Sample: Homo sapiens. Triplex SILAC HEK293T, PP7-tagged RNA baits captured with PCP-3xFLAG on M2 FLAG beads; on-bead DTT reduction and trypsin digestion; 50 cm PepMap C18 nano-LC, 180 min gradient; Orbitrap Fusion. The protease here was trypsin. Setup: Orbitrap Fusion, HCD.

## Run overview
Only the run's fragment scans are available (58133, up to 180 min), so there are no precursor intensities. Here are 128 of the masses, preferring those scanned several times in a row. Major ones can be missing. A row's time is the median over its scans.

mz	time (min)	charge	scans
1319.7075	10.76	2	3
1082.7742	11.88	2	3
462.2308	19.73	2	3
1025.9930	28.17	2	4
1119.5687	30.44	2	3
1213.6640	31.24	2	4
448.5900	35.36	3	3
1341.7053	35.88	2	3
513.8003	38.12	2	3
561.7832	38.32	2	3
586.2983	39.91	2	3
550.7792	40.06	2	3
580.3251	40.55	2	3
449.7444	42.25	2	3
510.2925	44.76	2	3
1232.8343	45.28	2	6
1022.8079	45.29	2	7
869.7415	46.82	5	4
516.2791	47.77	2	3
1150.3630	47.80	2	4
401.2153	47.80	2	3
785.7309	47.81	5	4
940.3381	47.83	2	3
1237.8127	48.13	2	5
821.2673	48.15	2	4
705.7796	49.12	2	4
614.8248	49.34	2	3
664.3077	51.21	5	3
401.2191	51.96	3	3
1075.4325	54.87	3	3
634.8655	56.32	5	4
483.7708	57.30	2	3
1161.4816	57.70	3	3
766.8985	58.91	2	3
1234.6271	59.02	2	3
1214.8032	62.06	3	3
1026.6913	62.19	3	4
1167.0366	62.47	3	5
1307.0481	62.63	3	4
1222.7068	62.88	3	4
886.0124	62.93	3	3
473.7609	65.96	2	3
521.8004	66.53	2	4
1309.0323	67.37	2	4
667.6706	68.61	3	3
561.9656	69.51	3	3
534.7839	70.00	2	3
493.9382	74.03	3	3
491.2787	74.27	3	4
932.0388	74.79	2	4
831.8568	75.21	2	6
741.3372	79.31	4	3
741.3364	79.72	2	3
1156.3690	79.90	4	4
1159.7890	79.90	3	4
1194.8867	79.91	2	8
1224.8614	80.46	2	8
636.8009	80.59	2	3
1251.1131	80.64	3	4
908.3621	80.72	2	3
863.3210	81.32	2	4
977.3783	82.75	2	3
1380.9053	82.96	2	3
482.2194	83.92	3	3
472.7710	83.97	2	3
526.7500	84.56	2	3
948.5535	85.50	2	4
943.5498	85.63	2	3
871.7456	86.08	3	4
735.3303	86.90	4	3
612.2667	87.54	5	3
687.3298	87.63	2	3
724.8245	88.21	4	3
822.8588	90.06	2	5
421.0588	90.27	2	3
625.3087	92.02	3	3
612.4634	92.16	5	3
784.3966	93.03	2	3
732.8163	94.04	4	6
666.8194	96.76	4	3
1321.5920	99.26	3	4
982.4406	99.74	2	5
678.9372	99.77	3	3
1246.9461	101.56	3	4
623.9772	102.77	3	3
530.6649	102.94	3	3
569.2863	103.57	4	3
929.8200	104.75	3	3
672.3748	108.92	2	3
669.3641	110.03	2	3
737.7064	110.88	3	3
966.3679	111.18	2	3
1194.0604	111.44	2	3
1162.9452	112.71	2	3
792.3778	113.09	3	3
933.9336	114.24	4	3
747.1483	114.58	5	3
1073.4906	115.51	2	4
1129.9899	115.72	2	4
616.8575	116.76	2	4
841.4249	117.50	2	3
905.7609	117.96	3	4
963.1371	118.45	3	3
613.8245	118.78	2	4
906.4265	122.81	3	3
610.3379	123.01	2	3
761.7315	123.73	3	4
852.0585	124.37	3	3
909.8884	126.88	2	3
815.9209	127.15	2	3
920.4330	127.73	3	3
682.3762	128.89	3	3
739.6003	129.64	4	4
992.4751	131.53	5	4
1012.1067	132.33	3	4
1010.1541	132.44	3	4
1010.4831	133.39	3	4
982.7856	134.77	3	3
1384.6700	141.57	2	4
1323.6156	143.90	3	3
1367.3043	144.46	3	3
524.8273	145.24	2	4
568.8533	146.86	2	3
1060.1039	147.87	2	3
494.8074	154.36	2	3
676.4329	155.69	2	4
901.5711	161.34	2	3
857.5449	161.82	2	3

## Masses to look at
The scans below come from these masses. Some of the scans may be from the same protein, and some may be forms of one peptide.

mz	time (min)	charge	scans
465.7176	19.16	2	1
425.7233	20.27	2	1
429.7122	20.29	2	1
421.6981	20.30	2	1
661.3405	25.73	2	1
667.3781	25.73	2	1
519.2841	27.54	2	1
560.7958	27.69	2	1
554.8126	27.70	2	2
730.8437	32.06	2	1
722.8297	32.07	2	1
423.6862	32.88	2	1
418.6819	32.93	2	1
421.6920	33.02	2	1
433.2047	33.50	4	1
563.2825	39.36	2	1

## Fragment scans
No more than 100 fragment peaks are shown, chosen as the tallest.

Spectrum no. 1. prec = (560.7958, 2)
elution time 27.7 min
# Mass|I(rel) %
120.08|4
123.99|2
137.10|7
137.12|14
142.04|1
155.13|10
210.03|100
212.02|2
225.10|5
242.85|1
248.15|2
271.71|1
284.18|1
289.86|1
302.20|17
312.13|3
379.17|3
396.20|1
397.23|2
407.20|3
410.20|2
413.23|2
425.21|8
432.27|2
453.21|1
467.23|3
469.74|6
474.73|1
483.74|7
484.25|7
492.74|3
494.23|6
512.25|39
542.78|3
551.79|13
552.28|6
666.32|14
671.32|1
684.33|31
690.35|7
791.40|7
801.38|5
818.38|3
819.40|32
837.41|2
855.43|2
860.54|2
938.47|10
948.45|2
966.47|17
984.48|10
Annotation: 120.08 -> immonium F; 137.12 -> y1-H2O; 155.13 -> y1; 248.15 -> b2-H2O; 284.18 -> y2-H2O; 302.20 -> y2; 410.20 -> b6^2; 413.23 -> y3-H2O; 432.27 -> b3; 474.73 -> b7-H2O^2; 483.74 -> b7^2; 492.74 -> y7^2; 551.79 -> p-H2O^2; 552.28 -> p-NH3^2; 671.32 -> y5-H2O; 690.35 -> b5; 791.40 -> a6; 801.38 -> b6-H2O; 819.40 -> b6; 837.41 -> y6-H2O; 855.43 -> y6; 938.47 -> a7; 948.45 -> b7-H2O; 966.47 -> b7; 984.48 -> y7
First choice: K[+8.0142]ER[+10.0083]EEEFK[+8.0142]
Confidence: 0.99
Next best: nothing close
Source protein: Bcl-2-associated transcription factor 1 (BCLAF1, Q9NYF8)

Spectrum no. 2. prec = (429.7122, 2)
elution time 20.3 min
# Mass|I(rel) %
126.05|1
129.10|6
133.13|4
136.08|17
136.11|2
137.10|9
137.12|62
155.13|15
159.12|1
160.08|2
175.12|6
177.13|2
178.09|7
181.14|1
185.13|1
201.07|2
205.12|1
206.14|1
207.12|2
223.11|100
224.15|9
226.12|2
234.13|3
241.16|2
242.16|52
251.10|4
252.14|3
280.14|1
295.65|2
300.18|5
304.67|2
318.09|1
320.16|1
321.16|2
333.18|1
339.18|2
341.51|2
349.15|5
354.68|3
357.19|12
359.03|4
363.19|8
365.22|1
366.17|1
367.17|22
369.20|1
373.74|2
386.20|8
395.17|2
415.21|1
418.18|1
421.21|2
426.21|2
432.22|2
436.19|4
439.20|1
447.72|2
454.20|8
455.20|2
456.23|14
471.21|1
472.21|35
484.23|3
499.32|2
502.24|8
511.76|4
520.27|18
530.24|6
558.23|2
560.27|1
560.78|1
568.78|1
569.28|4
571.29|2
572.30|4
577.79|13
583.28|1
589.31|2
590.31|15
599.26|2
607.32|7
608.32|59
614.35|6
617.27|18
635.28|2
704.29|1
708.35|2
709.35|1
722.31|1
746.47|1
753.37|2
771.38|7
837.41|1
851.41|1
Annotation: 136.08 -> immonium Y; 137.12 -> y1-H2O; 155.13 -> y1; 223.11 -> a2; 224.15 -> y2-H2O; 242.16 -> y2; 251.10 -> b2; 252.14 -> int K[+8.0142]D; 300.18 -> int YK[+8.0142]; 304.67 -> y5^2; 318.09 -> int DDS; 339.18 -> y3-H2O; 357.19 -> y3; 367.17 -> int K[+8.0142]DD; 369.20 -> b3-H2O; 386.20 -> y6^2; 415.21 -> int YK[+8.0142]D; 454.20 -> y4-H2O; 472.21 -> y4; 484.23 -> b4-H2O; 502.24 -> b4; 530.24 -> int YK[+8.0142]DD; 590.31 -> y5-H2O; 599.26 -> b5-H2O; 608.32 -> y5; 617.27 -> b5; 704.29 -> b6; 753.37 -> y6-H2O; 771.38 -> y6
First choice: SYK[+8.0142]DDSK[+8.0142]
Confidence: 0.99
Next best: nothing close
Source protein: Bcl-2-associated transcription factor 1 (BCLAF1, Q9NYF8)

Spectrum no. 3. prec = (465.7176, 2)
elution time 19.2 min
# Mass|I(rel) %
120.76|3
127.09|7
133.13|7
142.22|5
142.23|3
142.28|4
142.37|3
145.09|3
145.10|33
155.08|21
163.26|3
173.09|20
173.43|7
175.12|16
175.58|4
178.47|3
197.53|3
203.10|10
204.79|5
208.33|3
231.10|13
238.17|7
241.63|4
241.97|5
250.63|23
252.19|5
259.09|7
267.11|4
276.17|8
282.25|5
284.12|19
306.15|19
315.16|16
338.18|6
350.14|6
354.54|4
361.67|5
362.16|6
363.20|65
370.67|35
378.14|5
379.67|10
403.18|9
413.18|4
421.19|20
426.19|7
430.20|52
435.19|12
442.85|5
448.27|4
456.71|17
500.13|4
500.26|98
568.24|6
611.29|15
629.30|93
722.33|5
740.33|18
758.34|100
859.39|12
Annotation: 145.10 -> a2; 155.08 -> b2-H2O; 173.09 -> b2; 175.12 -> y1; 203.10 -> int TE-CO; 231.10 -> int TE; 241.63 -> y4-H2O^2; 250.63 -> y4^2; 259.09 -> int EE; 267.11 -> int EH; 276.17 -> y2; 284.12 -> b3-H2O; 306.15 -> y5-H2O^2; 315.16 -> y5^2; 363.20 -> y3; 370.67 -> y6-H2O^2; 379.67 -> y6^2; 421.19 -> y7-H2O^2; 430.20 -> y7^2; 456.71 -> p-H2O^2; 500.26 -> y4; 568.24 -> b5; 611.29 -> y5-H2O; 629.30 -> y5; 740.33 -> y6-H2O; 758.34 -> y6; 859.39 -> y7
First choice: ATEEHSTR
Confidence: 0.99
Next best: nothing close
Source protein: Bcl-2-associated transcription factor 1 (BCLAF1, Q9NYF8)

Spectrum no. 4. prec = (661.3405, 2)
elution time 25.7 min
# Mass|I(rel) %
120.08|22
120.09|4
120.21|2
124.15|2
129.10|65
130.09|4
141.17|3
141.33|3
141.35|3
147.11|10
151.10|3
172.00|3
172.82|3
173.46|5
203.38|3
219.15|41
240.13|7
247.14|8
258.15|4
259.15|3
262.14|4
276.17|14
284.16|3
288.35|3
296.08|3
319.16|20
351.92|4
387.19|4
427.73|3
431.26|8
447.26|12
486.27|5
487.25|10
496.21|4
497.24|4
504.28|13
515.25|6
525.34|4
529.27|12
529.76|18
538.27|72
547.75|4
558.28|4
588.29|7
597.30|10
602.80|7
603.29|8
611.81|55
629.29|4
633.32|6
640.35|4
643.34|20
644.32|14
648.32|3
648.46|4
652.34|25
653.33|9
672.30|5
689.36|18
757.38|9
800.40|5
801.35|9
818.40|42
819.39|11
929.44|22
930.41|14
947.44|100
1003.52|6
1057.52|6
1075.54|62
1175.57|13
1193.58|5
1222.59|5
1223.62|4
Annotation: 120.08 -> immonium F; 129.10 -> y1-H2O; 130.09 -> y1-NH3; 147.11 -> y1; 219.15 -> a2; 240.13 -> int KE-H2O; 247.14 -> b2; 258.15 -> int KE; 262.14 -> y2; 276.17 -> int FK; 319.16 -> y3; 447.26 -> y4; 486.27 -> b4-H2O; 487.25 -> b4-NH3; 504.28 -> b4; 529.27 -> y9-H2O^2; 529.76 -> y9-NH3^2; 538.27 -> y9^2; 588.29 -> b10^2; 602.80 -> y10-H2O^2; 603.29 -> y10-NH3^2; 611.81 -> y10^2; 633.32 -> b5; 652.34 -> p-H2O^2; 689.36 -> y6; 800.40 -> y7-H2O; 818.40 -> y7; 929.44 -> y8-H2O; 930.41 -> y8-NH3; 947.44 -> y8; 1003.52 -> b8; 1057.52 -> y9-H2O; 1075.54 -> y9; 1175.57 -> b10; 1222.59 -> y10
First choice: VFKEENQKGDK
Confidence: 0.99
Next best: nothing close
Source protein: Bcl-2-associated transcription factor 1 (BCLAF1, Q9NYF8)

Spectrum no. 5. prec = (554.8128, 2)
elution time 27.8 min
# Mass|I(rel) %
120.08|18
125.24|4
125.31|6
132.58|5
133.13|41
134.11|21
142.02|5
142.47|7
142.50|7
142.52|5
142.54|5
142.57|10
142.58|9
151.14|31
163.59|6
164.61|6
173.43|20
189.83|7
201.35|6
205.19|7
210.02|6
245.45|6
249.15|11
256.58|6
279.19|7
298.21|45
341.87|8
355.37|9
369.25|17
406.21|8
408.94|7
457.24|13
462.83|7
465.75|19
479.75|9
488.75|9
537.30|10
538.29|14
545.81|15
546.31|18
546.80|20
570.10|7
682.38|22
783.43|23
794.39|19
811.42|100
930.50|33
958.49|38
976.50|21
Annotation: 120.08 -> immonium F; 133.13 -> y1-H2O; 134.11 -> y1-NH3; 151.14 -> y1; 298.21 -> y2; 406.21 -> b6^2; 479.75 -> b7^2; 488.75 -> y7^2; 538.29 -> y4-H2O; 545.81 -> p-H2O^2; 546.31 -> p-NH3^2; 682.38 -> b5; 783.43 -> a6; 794.39 -> b6-NH3; 811.42 -> b6; 930.50 -> a7; 958.49 -> b7; 976.50 -> y7
First choice: K[+4.0251]ER[+6.0201]EEEFK[+4.0251]
Confidence: 0.95
Next best: nothing close
Source protein: Bcl-2-associated transcription factor 1 (BCLAF1, Q9NYF8)

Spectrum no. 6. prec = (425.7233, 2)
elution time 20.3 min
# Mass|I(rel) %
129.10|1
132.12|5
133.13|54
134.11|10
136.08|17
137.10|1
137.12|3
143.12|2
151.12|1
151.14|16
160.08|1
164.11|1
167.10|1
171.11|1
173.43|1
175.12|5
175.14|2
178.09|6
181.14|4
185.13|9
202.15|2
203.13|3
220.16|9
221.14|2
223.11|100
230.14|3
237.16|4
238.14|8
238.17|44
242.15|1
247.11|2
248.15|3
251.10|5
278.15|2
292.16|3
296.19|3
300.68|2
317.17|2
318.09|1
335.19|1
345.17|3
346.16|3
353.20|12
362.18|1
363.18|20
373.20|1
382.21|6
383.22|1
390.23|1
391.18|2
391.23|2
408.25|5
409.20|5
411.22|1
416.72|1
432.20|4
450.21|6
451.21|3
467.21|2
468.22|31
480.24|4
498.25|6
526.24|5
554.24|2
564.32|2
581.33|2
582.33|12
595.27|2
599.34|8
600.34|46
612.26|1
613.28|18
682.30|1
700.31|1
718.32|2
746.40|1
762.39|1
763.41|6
Relative to scan 2, the neutral mass is about 7.98 Da lighter. The peaks in common include scan 2's b2. Moved by the same mass, divided by the ion's charge: that scan's y5 to 600.34, y5^2 to 300.68, y6 to 763.41, y6^2 to 382.21.
Annotation: 133.13 -> y1-H2O; 134.11 -> y1-NH3; 136.08 -> immonium Y; 151.14 -> y1; 220.16 -> y2-H2O; 223.11 -> a2; 238.17 -> y2; 248.15 -> int K[+4.0251]D; 251.10 -> b2; 292.16 -> y5-NH3^2; 296.19 -> int YK[+4.0251]; 300.68 -> y5^2; 318.09 -> int DDS; 335.19 -> y3-H2O; 353.20 -> y3; 363.18 -> int K[+4.0251]DD; 373.20 -> y6-H2O^2; 382.21 -> y6^2; 383.22 -> b3; 411.22 -> int YK[+4.0251]D; 416.72 -> p-H2O^2; 450.21 -> y4-H2O; 468.22 -> y4; 480.24 -> b4-H2O; 498.25 -> b4; 526.24 -> int YK[+4.0251]DD; 582.33 -> y5-H2O; 595.27 -> b5-H2O; 600.34 -> y5; 613.28 -> b5; 682.30 -> b6-H2O; 700.31 -> b6; 763.41 -> y6
First choice: SYK[+4.0251]DDSK[+4.0251]
Confidence: 0.99
Next best: nothing close
Source protein: Bcl-2-associated transcription factor 1 (BCLAF1, Q9NYF8)

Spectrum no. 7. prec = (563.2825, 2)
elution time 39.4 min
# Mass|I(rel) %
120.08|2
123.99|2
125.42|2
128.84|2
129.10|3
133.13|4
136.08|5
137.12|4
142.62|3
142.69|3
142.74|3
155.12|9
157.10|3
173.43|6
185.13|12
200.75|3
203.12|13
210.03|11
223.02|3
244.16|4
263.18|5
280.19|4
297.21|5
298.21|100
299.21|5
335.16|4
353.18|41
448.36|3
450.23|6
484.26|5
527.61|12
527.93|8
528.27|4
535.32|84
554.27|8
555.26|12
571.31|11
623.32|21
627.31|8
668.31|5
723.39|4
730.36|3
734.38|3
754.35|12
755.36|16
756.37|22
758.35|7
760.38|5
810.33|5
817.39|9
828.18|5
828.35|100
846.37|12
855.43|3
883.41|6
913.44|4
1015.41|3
Annotation: 185.13 -> y1; 263.18 -> b2-NH3; 298.21 -> y2; 335.16 -> y6-NH3^2; 554.27 -> p-H2O^2; 555.26 -> b4; 571.31 -> y5; 828.35 -> b7; 846.37 -> y7
First choice: LR[+10.0083]C[+57.0215]DSADLR[+10.0083]
Confidence: 0.95
Next best: nothing close
Source protein: Bcl-2-associated transcription factor 1 (BCLAF1, Q9NYF8)

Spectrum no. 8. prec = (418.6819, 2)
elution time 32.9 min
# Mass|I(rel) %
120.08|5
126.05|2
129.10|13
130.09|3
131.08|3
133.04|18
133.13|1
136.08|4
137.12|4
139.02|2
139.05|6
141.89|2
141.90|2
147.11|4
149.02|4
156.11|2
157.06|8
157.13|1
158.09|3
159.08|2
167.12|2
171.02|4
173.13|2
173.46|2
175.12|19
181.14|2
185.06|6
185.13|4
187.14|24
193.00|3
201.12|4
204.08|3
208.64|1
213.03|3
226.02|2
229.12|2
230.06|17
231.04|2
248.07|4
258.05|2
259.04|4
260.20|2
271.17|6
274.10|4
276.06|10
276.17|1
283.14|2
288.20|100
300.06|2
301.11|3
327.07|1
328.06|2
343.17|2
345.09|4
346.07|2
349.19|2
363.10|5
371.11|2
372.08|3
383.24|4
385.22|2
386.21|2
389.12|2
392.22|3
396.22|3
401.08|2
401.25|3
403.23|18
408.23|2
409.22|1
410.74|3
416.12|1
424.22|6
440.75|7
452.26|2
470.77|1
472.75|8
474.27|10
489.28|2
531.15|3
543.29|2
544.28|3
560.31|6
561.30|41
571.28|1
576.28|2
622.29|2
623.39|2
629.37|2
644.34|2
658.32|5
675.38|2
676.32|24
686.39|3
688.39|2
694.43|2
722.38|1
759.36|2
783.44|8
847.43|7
Annotation: 131.08 -> int SA-CO; 133.04 -> a1; 158.09 -> y1-NH3; 159.08 -> int SA; 175.12 -> y1; 201.12 -> int DL-CO; 229.12 -> int DL; 248.07 -> a2; 258.05 -> b2-H2O; 271.17 -> y2-NH3; 274.10 -> int DSA; 276.06 -> b2; 288.20 -> y2; 345.09 -> b3-H2O; 363.10 -> b3; 385.22 -> y3-H2O; 386.21 -> y3-NH3; 403.23 -> y3; 416.12 -> b4-H2O; 474.27 -> y4; 531.15 -> b5-H2O; 543.29 -> y5-H2O; 561.30 -> y5; 658.32 -> y6-H2O; 676.32 -> y6
First choice: C[+57.0215]DSADLR
Confidence: 0.99
Next best: nothing close
Source protein: Bcl-2-associated transcription factor 1 (BCLAF1, Q9NYF8)

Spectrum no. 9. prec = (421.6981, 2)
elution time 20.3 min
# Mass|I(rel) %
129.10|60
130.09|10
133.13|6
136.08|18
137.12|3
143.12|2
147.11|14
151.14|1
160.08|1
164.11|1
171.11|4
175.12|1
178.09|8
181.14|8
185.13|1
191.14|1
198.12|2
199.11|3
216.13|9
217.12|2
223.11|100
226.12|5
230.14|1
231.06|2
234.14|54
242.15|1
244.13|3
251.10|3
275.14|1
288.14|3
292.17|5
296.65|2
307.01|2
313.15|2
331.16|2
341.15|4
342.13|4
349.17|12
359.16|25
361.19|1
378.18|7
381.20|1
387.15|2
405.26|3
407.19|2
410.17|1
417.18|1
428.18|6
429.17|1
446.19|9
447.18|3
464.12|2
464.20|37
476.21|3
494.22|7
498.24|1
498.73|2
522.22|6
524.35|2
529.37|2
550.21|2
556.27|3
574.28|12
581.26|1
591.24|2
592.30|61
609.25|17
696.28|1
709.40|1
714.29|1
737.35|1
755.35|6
Relative to scan 6, this peptide measures about 8.05 Da lighter. Shared peaks include scan 6's b2. Moved by the same mass, divided by the ion's charge: that scan's y5 to 592.30, y5^2 to 296.65, y6 to 755.35, y6^2 to 378.18.
Annotation: 129.10 -> y1-H2O; 130.09 -> y1-NH3; 136.08 -> immonium Y; 147.11 -> y1; 216.13 -> y2-H2O; 217.12 -> y2-NH3; 223.11 -> a2; 231.06 -> int DD; 234.14 -> y2; 244.13 -> int KD; 251.10 -> b2; 288.14 -> y5-NH3^2; 292.17 -> int YK; 296.65 -> y5^2; 331.16 -> y3-H2O; 349.17 -> y3; 359.16 -> int KDD; 361.19 -> b3-H2O; 378.18 -> y6^2; 407.19 -> int YKD; 446.19 -> y4-H2O; 464.20 -> y4; 476.21 -> b4-H2O; 494.22 -> b4; 522.22 -> int YKDD; 574.28 -> y5-H2O; 581.26 -> a5; 591.24 -> b5-H2O; 592.30 -> y5; 609.25 -> b5; 696.28 -> b6; 737.35 -> y6-H2O; 755.35 -> y6
First choice: SYKDDSK
Confidence: 0.99
Next best: nothing close
Source protein: Bcl-2-associated transcription factor 1 (BCLAF1, Q9NYF8)

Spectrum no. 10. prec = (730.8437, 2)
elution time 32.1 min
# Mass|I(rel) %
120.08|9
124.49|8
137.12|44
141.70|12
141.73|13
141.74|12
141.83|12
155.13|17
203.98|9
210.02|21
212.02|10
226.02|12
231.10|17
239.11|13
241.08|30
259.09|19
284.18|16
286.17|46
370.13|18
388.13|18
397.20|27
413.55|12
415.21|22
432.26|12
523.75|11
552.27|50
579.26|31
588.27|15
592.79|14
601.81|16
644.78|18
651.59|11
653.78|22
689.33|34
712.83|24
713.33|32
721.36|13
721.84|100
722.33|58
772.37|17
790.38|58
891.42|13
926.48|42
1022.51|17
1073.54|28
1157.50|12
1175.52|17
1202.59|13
Annotation: 120.08 -> immonium F; 137.12 -> y1-H2O; 155.13 -> y1; 231.10 -> a2; 241.08 -> b2-H2O; 259.09 -> b2; 286.17 -> y2; 370.13 -> b3-H2O; 388.13 -> b3; 397.20 -> y3-H2O; 415.21 -> y3; 523.75 -> b8^2; 552.27 -> y4; 579.26 -> b9-H2O^2; 588.27 -> b9^2; 592.79 -> y9-H2O^2; 601.81 -> y9^2; 644.78 -> b10-H2O^2; 653.78 -> b10^2; 689.33 -> y5; 721.84 -> p-H2O^2; 722.33 -> p-NH3^2; 772.37 -> b6; 790.38 -> y6; 891.42 -> b7-H2O; 926.48 -> y7; 1073.54 -> y8; 1157.50 -> b9-H2O; 1175.52 -> b9; 1202.59 -> y9
First choice: EEEFK[+8.0142]THHEMK[+8.0142]
Confidence: 0.99
Next best: nothing close
Source protein: Bcl-2-associated transcription factor 1 (BCLAF1, Q9NYF8)

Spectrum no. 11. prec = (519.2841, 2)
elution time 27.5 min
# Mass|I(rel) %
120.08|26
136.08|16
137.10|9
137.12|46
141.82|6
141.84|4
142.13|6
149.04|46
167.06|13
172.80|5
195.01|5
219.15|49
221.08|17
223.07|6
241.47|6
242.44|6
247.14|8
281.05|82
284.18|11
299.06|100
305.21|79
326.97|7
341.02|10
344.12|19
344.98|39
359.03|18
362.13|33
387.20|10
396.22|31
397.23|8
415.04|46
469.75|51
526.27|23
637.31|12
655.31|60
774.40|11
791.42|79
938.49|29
Compared with scan 4, this peptide measures about 284.11 Da lighter. Shared peaks include scan 4's b2. Moved by the same mass, divided by the ion's charge: that scan's y9 to 791.42 (y6 here), y9^2 to 396.22 (y6^2 here), y10 to 938.49 (y7 here), y10^2 to 469.75 (y7^2 here).
Annotation: 120.08 -> immonium F; 137.12 -> y1-H2O; 219.15 -> a2; 247.14 -> b2; 396.22 -> y6^2; 397.23 -> y3; 469.75 -> y7^2; 526.27 -> y4; 637.31 -> y5-H2O; 655.31 -> y5; 774.40 -> y6-NH3; 791.42 -> y6; 938.49 -> y7
First choice: VFK[+8.0142]EENQK[+8.0142]
Confidence: 0.99
Next best: nothing close
Source protein: Bcl-2-associated transcription factor 1 (BCLAF1, Q9NYF8)

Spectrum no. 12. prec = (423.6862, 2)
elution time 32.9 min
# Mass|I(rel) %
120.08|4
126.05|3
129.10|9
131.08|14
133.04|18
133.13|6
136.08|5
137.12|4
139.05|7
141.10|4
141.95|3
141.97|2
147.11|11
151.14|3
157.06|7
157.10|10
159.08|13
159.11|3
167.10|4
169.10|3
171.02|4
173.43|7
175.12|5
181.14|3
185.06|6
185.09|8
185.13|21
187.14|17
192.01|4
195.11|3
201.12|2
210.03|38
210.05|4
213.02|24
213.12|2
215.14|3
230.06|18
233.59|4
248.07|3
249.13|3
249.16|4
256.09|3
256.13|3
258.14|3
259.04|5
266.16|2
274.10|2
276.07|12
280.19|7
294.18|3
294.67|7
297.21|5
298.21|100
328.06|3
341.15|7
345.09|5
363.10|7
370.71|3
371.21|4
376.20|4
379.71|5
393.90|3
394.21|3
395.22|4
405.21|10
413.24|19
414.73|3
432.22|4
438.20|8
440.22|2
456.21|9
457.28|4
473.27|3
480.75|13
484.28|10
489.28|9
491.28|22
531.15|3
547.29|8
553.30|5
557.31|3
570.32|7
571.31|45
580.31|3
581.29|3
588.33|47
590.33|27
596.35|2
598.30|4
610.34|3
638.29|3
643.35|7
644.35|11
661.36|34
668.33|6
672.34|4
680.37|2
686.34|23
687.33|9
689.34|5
Against scan 8, this peptide measures about 10.01 Da heavier. Shared peaks include that scan's b2 and b3. Shifted by that mass: scan 8's y1 to 185.13, y2 to 298.21, y3 to 413.24, y4 to 484.28, y5 to 571.31.
Annotation: 133.04 -> a1; 185.13 -> y1; 248.07 -> a2; 256.09 -> int DSA-H2O; 274.10 -> int DSA; 276.07 -> b2; 298.21 -> y2; 345.09 -> b3-H2O; 363.10 -> b3; 413.24 -> y3; 484.28 -> y4; 531.15 -> b5-H2O; 553.30 -> y5-H2O; 571.31 -> y5; 668.33 -> y6-H2O; 686.34 -> y6
First choice: C[+57.0215]DSADLR[+10.0083]
Confidence: 0.99
Next best: nothing close
Source protein: Bcl-2-associated transcription factor 1 (BCLAF1, Q9NYF8)

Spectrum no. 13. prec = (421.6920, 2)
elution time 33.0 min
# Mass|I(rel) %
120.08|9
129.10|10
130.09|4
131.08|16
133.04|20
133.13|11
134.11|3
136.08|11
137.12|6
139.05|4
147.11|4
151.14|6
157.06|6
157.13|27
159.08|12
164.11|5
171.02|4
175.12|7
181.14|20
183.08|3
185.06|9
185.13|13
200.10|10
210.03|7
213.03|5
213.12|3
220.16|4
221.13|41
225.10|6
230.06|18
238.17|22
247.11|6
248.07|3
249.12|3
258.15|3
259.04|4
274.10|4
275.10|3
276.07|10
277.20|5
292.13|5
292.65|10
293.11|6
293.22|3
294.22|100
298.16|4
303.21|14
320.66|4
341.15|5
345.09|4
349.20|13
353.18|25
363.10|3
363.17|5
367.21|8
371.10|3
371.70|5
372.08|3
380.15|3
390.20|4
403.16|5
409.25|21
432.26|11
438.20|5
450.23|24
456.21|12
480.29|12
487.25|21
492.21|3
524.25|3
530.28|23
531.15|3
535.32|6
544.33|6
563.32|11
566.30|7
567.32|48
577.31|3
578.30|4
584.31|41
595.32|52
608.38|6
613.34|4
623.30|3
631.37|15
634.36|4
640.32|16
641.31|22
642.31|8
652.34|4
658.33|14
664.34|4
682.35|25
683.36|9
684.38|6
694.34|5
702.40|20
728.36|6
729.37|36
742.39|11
Compared with scan 8, the neutral mass is about 6.02 Da heavier. Recurring here: that scan's b2 and b3. Moved by the same mass: that scan's y1 to 181.14, y2 to 294.22, y3 to 409.25, y4 to 480.29, y5 to 567.32.
Annotation: 133.04 -> a1; 164.11 -> y1-NH3; 181.14 -> y1; 248.07 -> a2; 274.10 -> int DSA; 276.07 -> b2; 277.20 -> y2-NH3; 294.22 -> y2; 345.09 -> b3-H2O; 363.10 -> b3; 409.25 -> y3; 480.29 -> y4; 531.15 -> b5-H2O; 567.32 -> y5; 664.34 -> y6-H2O; 682.35 -> y6
First choice: C[+57.0215]DSADLR[+6.0201]
Confidence: 0.99
Next best: nothing close
Source protein: Bcl-2-associated transcription factor 1 (BCLAF1, Q9NYF8)

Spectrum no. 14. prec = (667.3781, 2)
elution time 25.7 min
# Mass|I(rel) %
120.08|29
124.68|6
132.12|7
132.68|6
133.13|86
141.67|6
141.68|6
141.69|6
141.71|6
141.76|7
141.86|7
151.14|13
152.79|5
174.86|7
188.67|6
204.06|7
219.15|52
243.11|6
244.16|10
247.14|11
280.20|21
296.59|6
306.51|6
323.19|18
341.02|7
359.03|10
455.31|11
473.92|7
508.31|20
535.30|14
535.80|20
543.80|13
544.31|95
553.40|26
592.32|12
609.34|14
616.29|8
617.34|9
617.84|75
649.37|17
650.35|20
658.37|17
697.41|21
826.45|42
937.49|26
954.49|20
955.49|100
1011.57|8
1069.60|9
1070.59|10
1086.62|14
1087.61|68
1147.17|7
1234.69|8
Compared with scan 4, the neutral mass is about 12.08 Da heavier. The peaks in common include that scan's b2. Shifted by that mass, divided by the ion's charge: scan 4's y9 to 1087.61, y9^2 to 544.31, y10 to 1234.69, y10^2 to 617.84.
Annotation: 120.08 -> immonium F; 133.13 -> y1-H2O; 151.14 -> y1; 219.15 -> a2; 247.14 -> b2; 280.20 -> int FK[+4.0251]; 323.19 -> y3; 455.31 -> y4; 508.31 -> b4; 535.30 -> y9-H2O^2; 535.80 -> y9-NH3^2; 544.31 -> y9^2; 592.32 -> b10^2; 617.84 -> y10^2; 658.37 -> p-H2O^2; 697.41 -> y6; 826.45 -> y7; 937.49 -> y8-H2O; 955.49 -> y8; 1011.57 -> b8; 1069.60 -> y9-H2O; 1070.59 -> y9-NH3; 1087.61 -> y9; 1234.69 -> y10
First choice: VFK[+4.0251]EENQK[+4.0251]GDK[+4.0251]
Confidence: 0.99
Next best: nothing close
Source protein: Bcl-2-associated transcription factor 1 (BCLAF1, Q9NYF8)

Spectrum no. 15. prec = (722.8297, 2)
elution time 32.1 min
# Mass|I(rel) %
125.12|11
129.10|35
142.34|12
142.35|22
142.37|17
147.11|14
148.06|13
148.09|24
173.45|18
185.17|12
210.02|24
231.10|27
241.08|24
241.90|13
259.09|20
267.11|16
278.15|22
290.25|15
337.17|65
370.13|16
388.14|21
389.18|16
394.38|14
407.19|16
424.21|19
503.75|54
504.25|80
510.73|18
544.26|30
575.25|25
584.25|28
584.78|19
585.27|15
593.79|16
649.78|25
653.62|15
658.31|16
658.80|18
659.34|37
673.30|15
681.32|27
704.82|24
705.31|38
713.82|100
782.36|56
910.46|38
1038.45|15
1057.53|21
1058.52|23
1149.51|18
Compared with scan 10, this peptide measures about 16.03 Da lighter. The peaks in common include that scan's b2 and b3. Moved by the same mass, divided by the ion's charge: scan 10's y7 to 910.46, y8 to 1057.53, y9^2 to 593.79.
Annotation: 129.10 -> y1-H2O; 147.11 -> y1; 231.10 -> a2; 241.08 -> b2-H2O; 259.09 -> b2; 267.11 -> int HE; 278.15 -> y2; 370.13 -> b3-H2O; 388.14 -> b3; 389.18 -> y3-H2O; 407.19 -> y3; 510.73 -> b8-H2O^2; 544.26 -> y4; 575.25 -> b9-H2O^2; 584.25 -> b9^2; 584.78 -> y9-H2O^2; 585.27 -> y9-NH3^2; 593.79 -> y9^2; 649.78 -> b10^2; 658.31 -> y10^2; 681.32 -> y5; 713.82 -> p-H2O^2; 782.36 -> y6; 910.46 -> y7; 1038.45 -> b8; 1057.53 -> y8; 1149.51 -> b9-H2O
First choice: EEEFKTHHEMK
Confidence: 0.99
Next best: nothing close
Source protein: Bcl-2-associated transcription factor 1 (BCLAF1, Q9NYF8)

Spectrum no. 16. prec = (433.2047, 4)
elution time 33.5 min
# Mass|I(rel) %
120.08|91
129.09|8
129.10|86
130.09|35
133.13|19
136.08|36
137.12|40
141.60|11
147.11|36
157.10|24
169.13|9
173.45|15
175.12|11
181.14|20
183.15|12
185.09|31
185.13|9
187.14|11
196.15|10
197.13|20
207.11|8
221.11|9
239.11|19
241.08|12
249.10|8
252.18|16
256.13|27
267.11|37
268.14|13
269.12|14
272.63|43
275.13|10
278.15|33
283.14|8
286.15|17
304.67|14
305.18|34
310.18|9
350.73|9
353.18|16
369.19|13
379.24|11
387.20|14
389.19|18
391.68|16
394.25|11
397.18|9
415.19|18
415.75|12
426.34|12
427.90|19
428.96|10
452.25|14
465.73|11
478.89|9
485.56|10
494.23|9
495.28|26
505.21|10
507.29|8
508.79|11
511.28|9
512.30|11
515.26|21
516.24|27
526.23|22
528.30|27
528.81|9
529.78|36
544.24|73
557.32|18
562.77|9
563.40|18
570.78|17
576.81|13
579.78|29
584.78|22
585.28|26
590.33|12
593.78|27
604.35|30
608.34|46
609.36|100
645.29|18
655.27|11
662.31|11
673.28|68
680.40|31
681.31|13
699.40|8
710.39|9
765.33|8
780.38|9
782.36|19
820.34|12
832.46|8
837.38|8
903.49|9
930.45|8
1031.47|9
Compared with scan 15, the neutral mass is about 285.14 Da heavier. The peaks in common include scan 15's y1, y2, y5 and y6. Shifted by that mass: that scan's b2 to 544.24 (b4 here), b3 to 673.28 (b5 here).
Annotation: 120.08 -> immonium F; 129.10 -> y1-H2O; 130.09 -> y1-NH3; 147.11 -> y1; 268.14 -> b2-H2O; 269.12 -> b2-NH3; 272.63 -> y4^2; 278.15 -> y2; 286.15 -> b2; 353.18 -> y8^3; 387.20 -> a3; 389.19 -> y3-H2O; 391.68 -> y6^2; 397.18 -> b3-H2O; 415.19 -> b3; 516.24 -> b8-H2O^2; 526.23 -> b4-H2O; 544.24 -> b4; 584.78 -> b9-H2O^2; 585.28 -> b9-H2O^2 M+1; 593.78 -> b9^2; 655.27 -> b5-H2O; 662.31 -> b10^2; 673.28 -> b5; 681.31 -> y5; 765.33 -> y6-NH3; 782.36 -> y6; 820.34 -> b6; 1031.47 -> b8-H2O
First choice: EREEEFKTHHEMK
Confidence: 0.99
Next best: nothing close
Source protein: Bcl-2-associated transcription factor 1 (BCLAF1, Q9NYF8)

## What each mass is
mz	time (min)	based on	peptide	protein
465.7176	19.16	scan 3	ATEEHSTR	BCLAF1
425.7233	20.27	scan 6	SYK[+4.0251]DDSK[+4.0251]	BCLAF1
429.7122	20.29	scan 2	SYK[+8.0142]DDSK[+8.0142]	BCLAF1
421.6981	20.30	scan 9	SYKDDSK	BCLAF1
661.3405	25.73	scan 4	VFKEENQKGDK	BCLAF1
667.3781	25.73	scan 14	VFK[+4.0251]EENQK[+4.0251]GDK[+4.0251]	BCLAF1
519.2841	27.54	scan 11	VFK[+8.0142]EENQK[+8.0142]	BCLAF1
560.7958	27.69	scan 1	K[+8.0142]ER[+10.0083]EEEFK[+8.0142]	BCLAF1
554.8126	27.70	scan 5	K[+4.0251]ER[+6.0201]EEEFK[+4.0251]	BCLAF1
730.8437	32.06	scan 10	EEEFK[+8.0142]THHEMK[+8.0142]	BCLAF1
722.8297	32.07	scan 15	EEEFKTHHEMK	BCLAF1
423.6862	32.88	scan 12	C[+57.0215]DSADLR[+10.0083]	BCLAF1
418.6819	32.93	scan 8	C[+57.0215]DSADLR	BCLAF1
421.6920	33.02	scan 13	C[+57.0215]DSADLR[+6.0201]	BCLAF1
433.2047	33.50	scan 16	EREEEFKTHHEMK	BCLAF1
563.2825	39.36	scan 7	LR[+10.0083]C[+57.0215]DSADLR[+10.0083]	BCLAF1

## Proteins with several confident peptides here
- Scans 1, 2, 3, 4, 5, 6, 7, 8, 9, 10, 11, 12, 13, 14, 15 and 16: 9 peptides of Bcl-2-associated transcription factor 1 (BCLAF1, Q9NYF8). These scans cover residues 638-645, 674-684, 686-694, 735-741 and 771-784 of its 920 residues.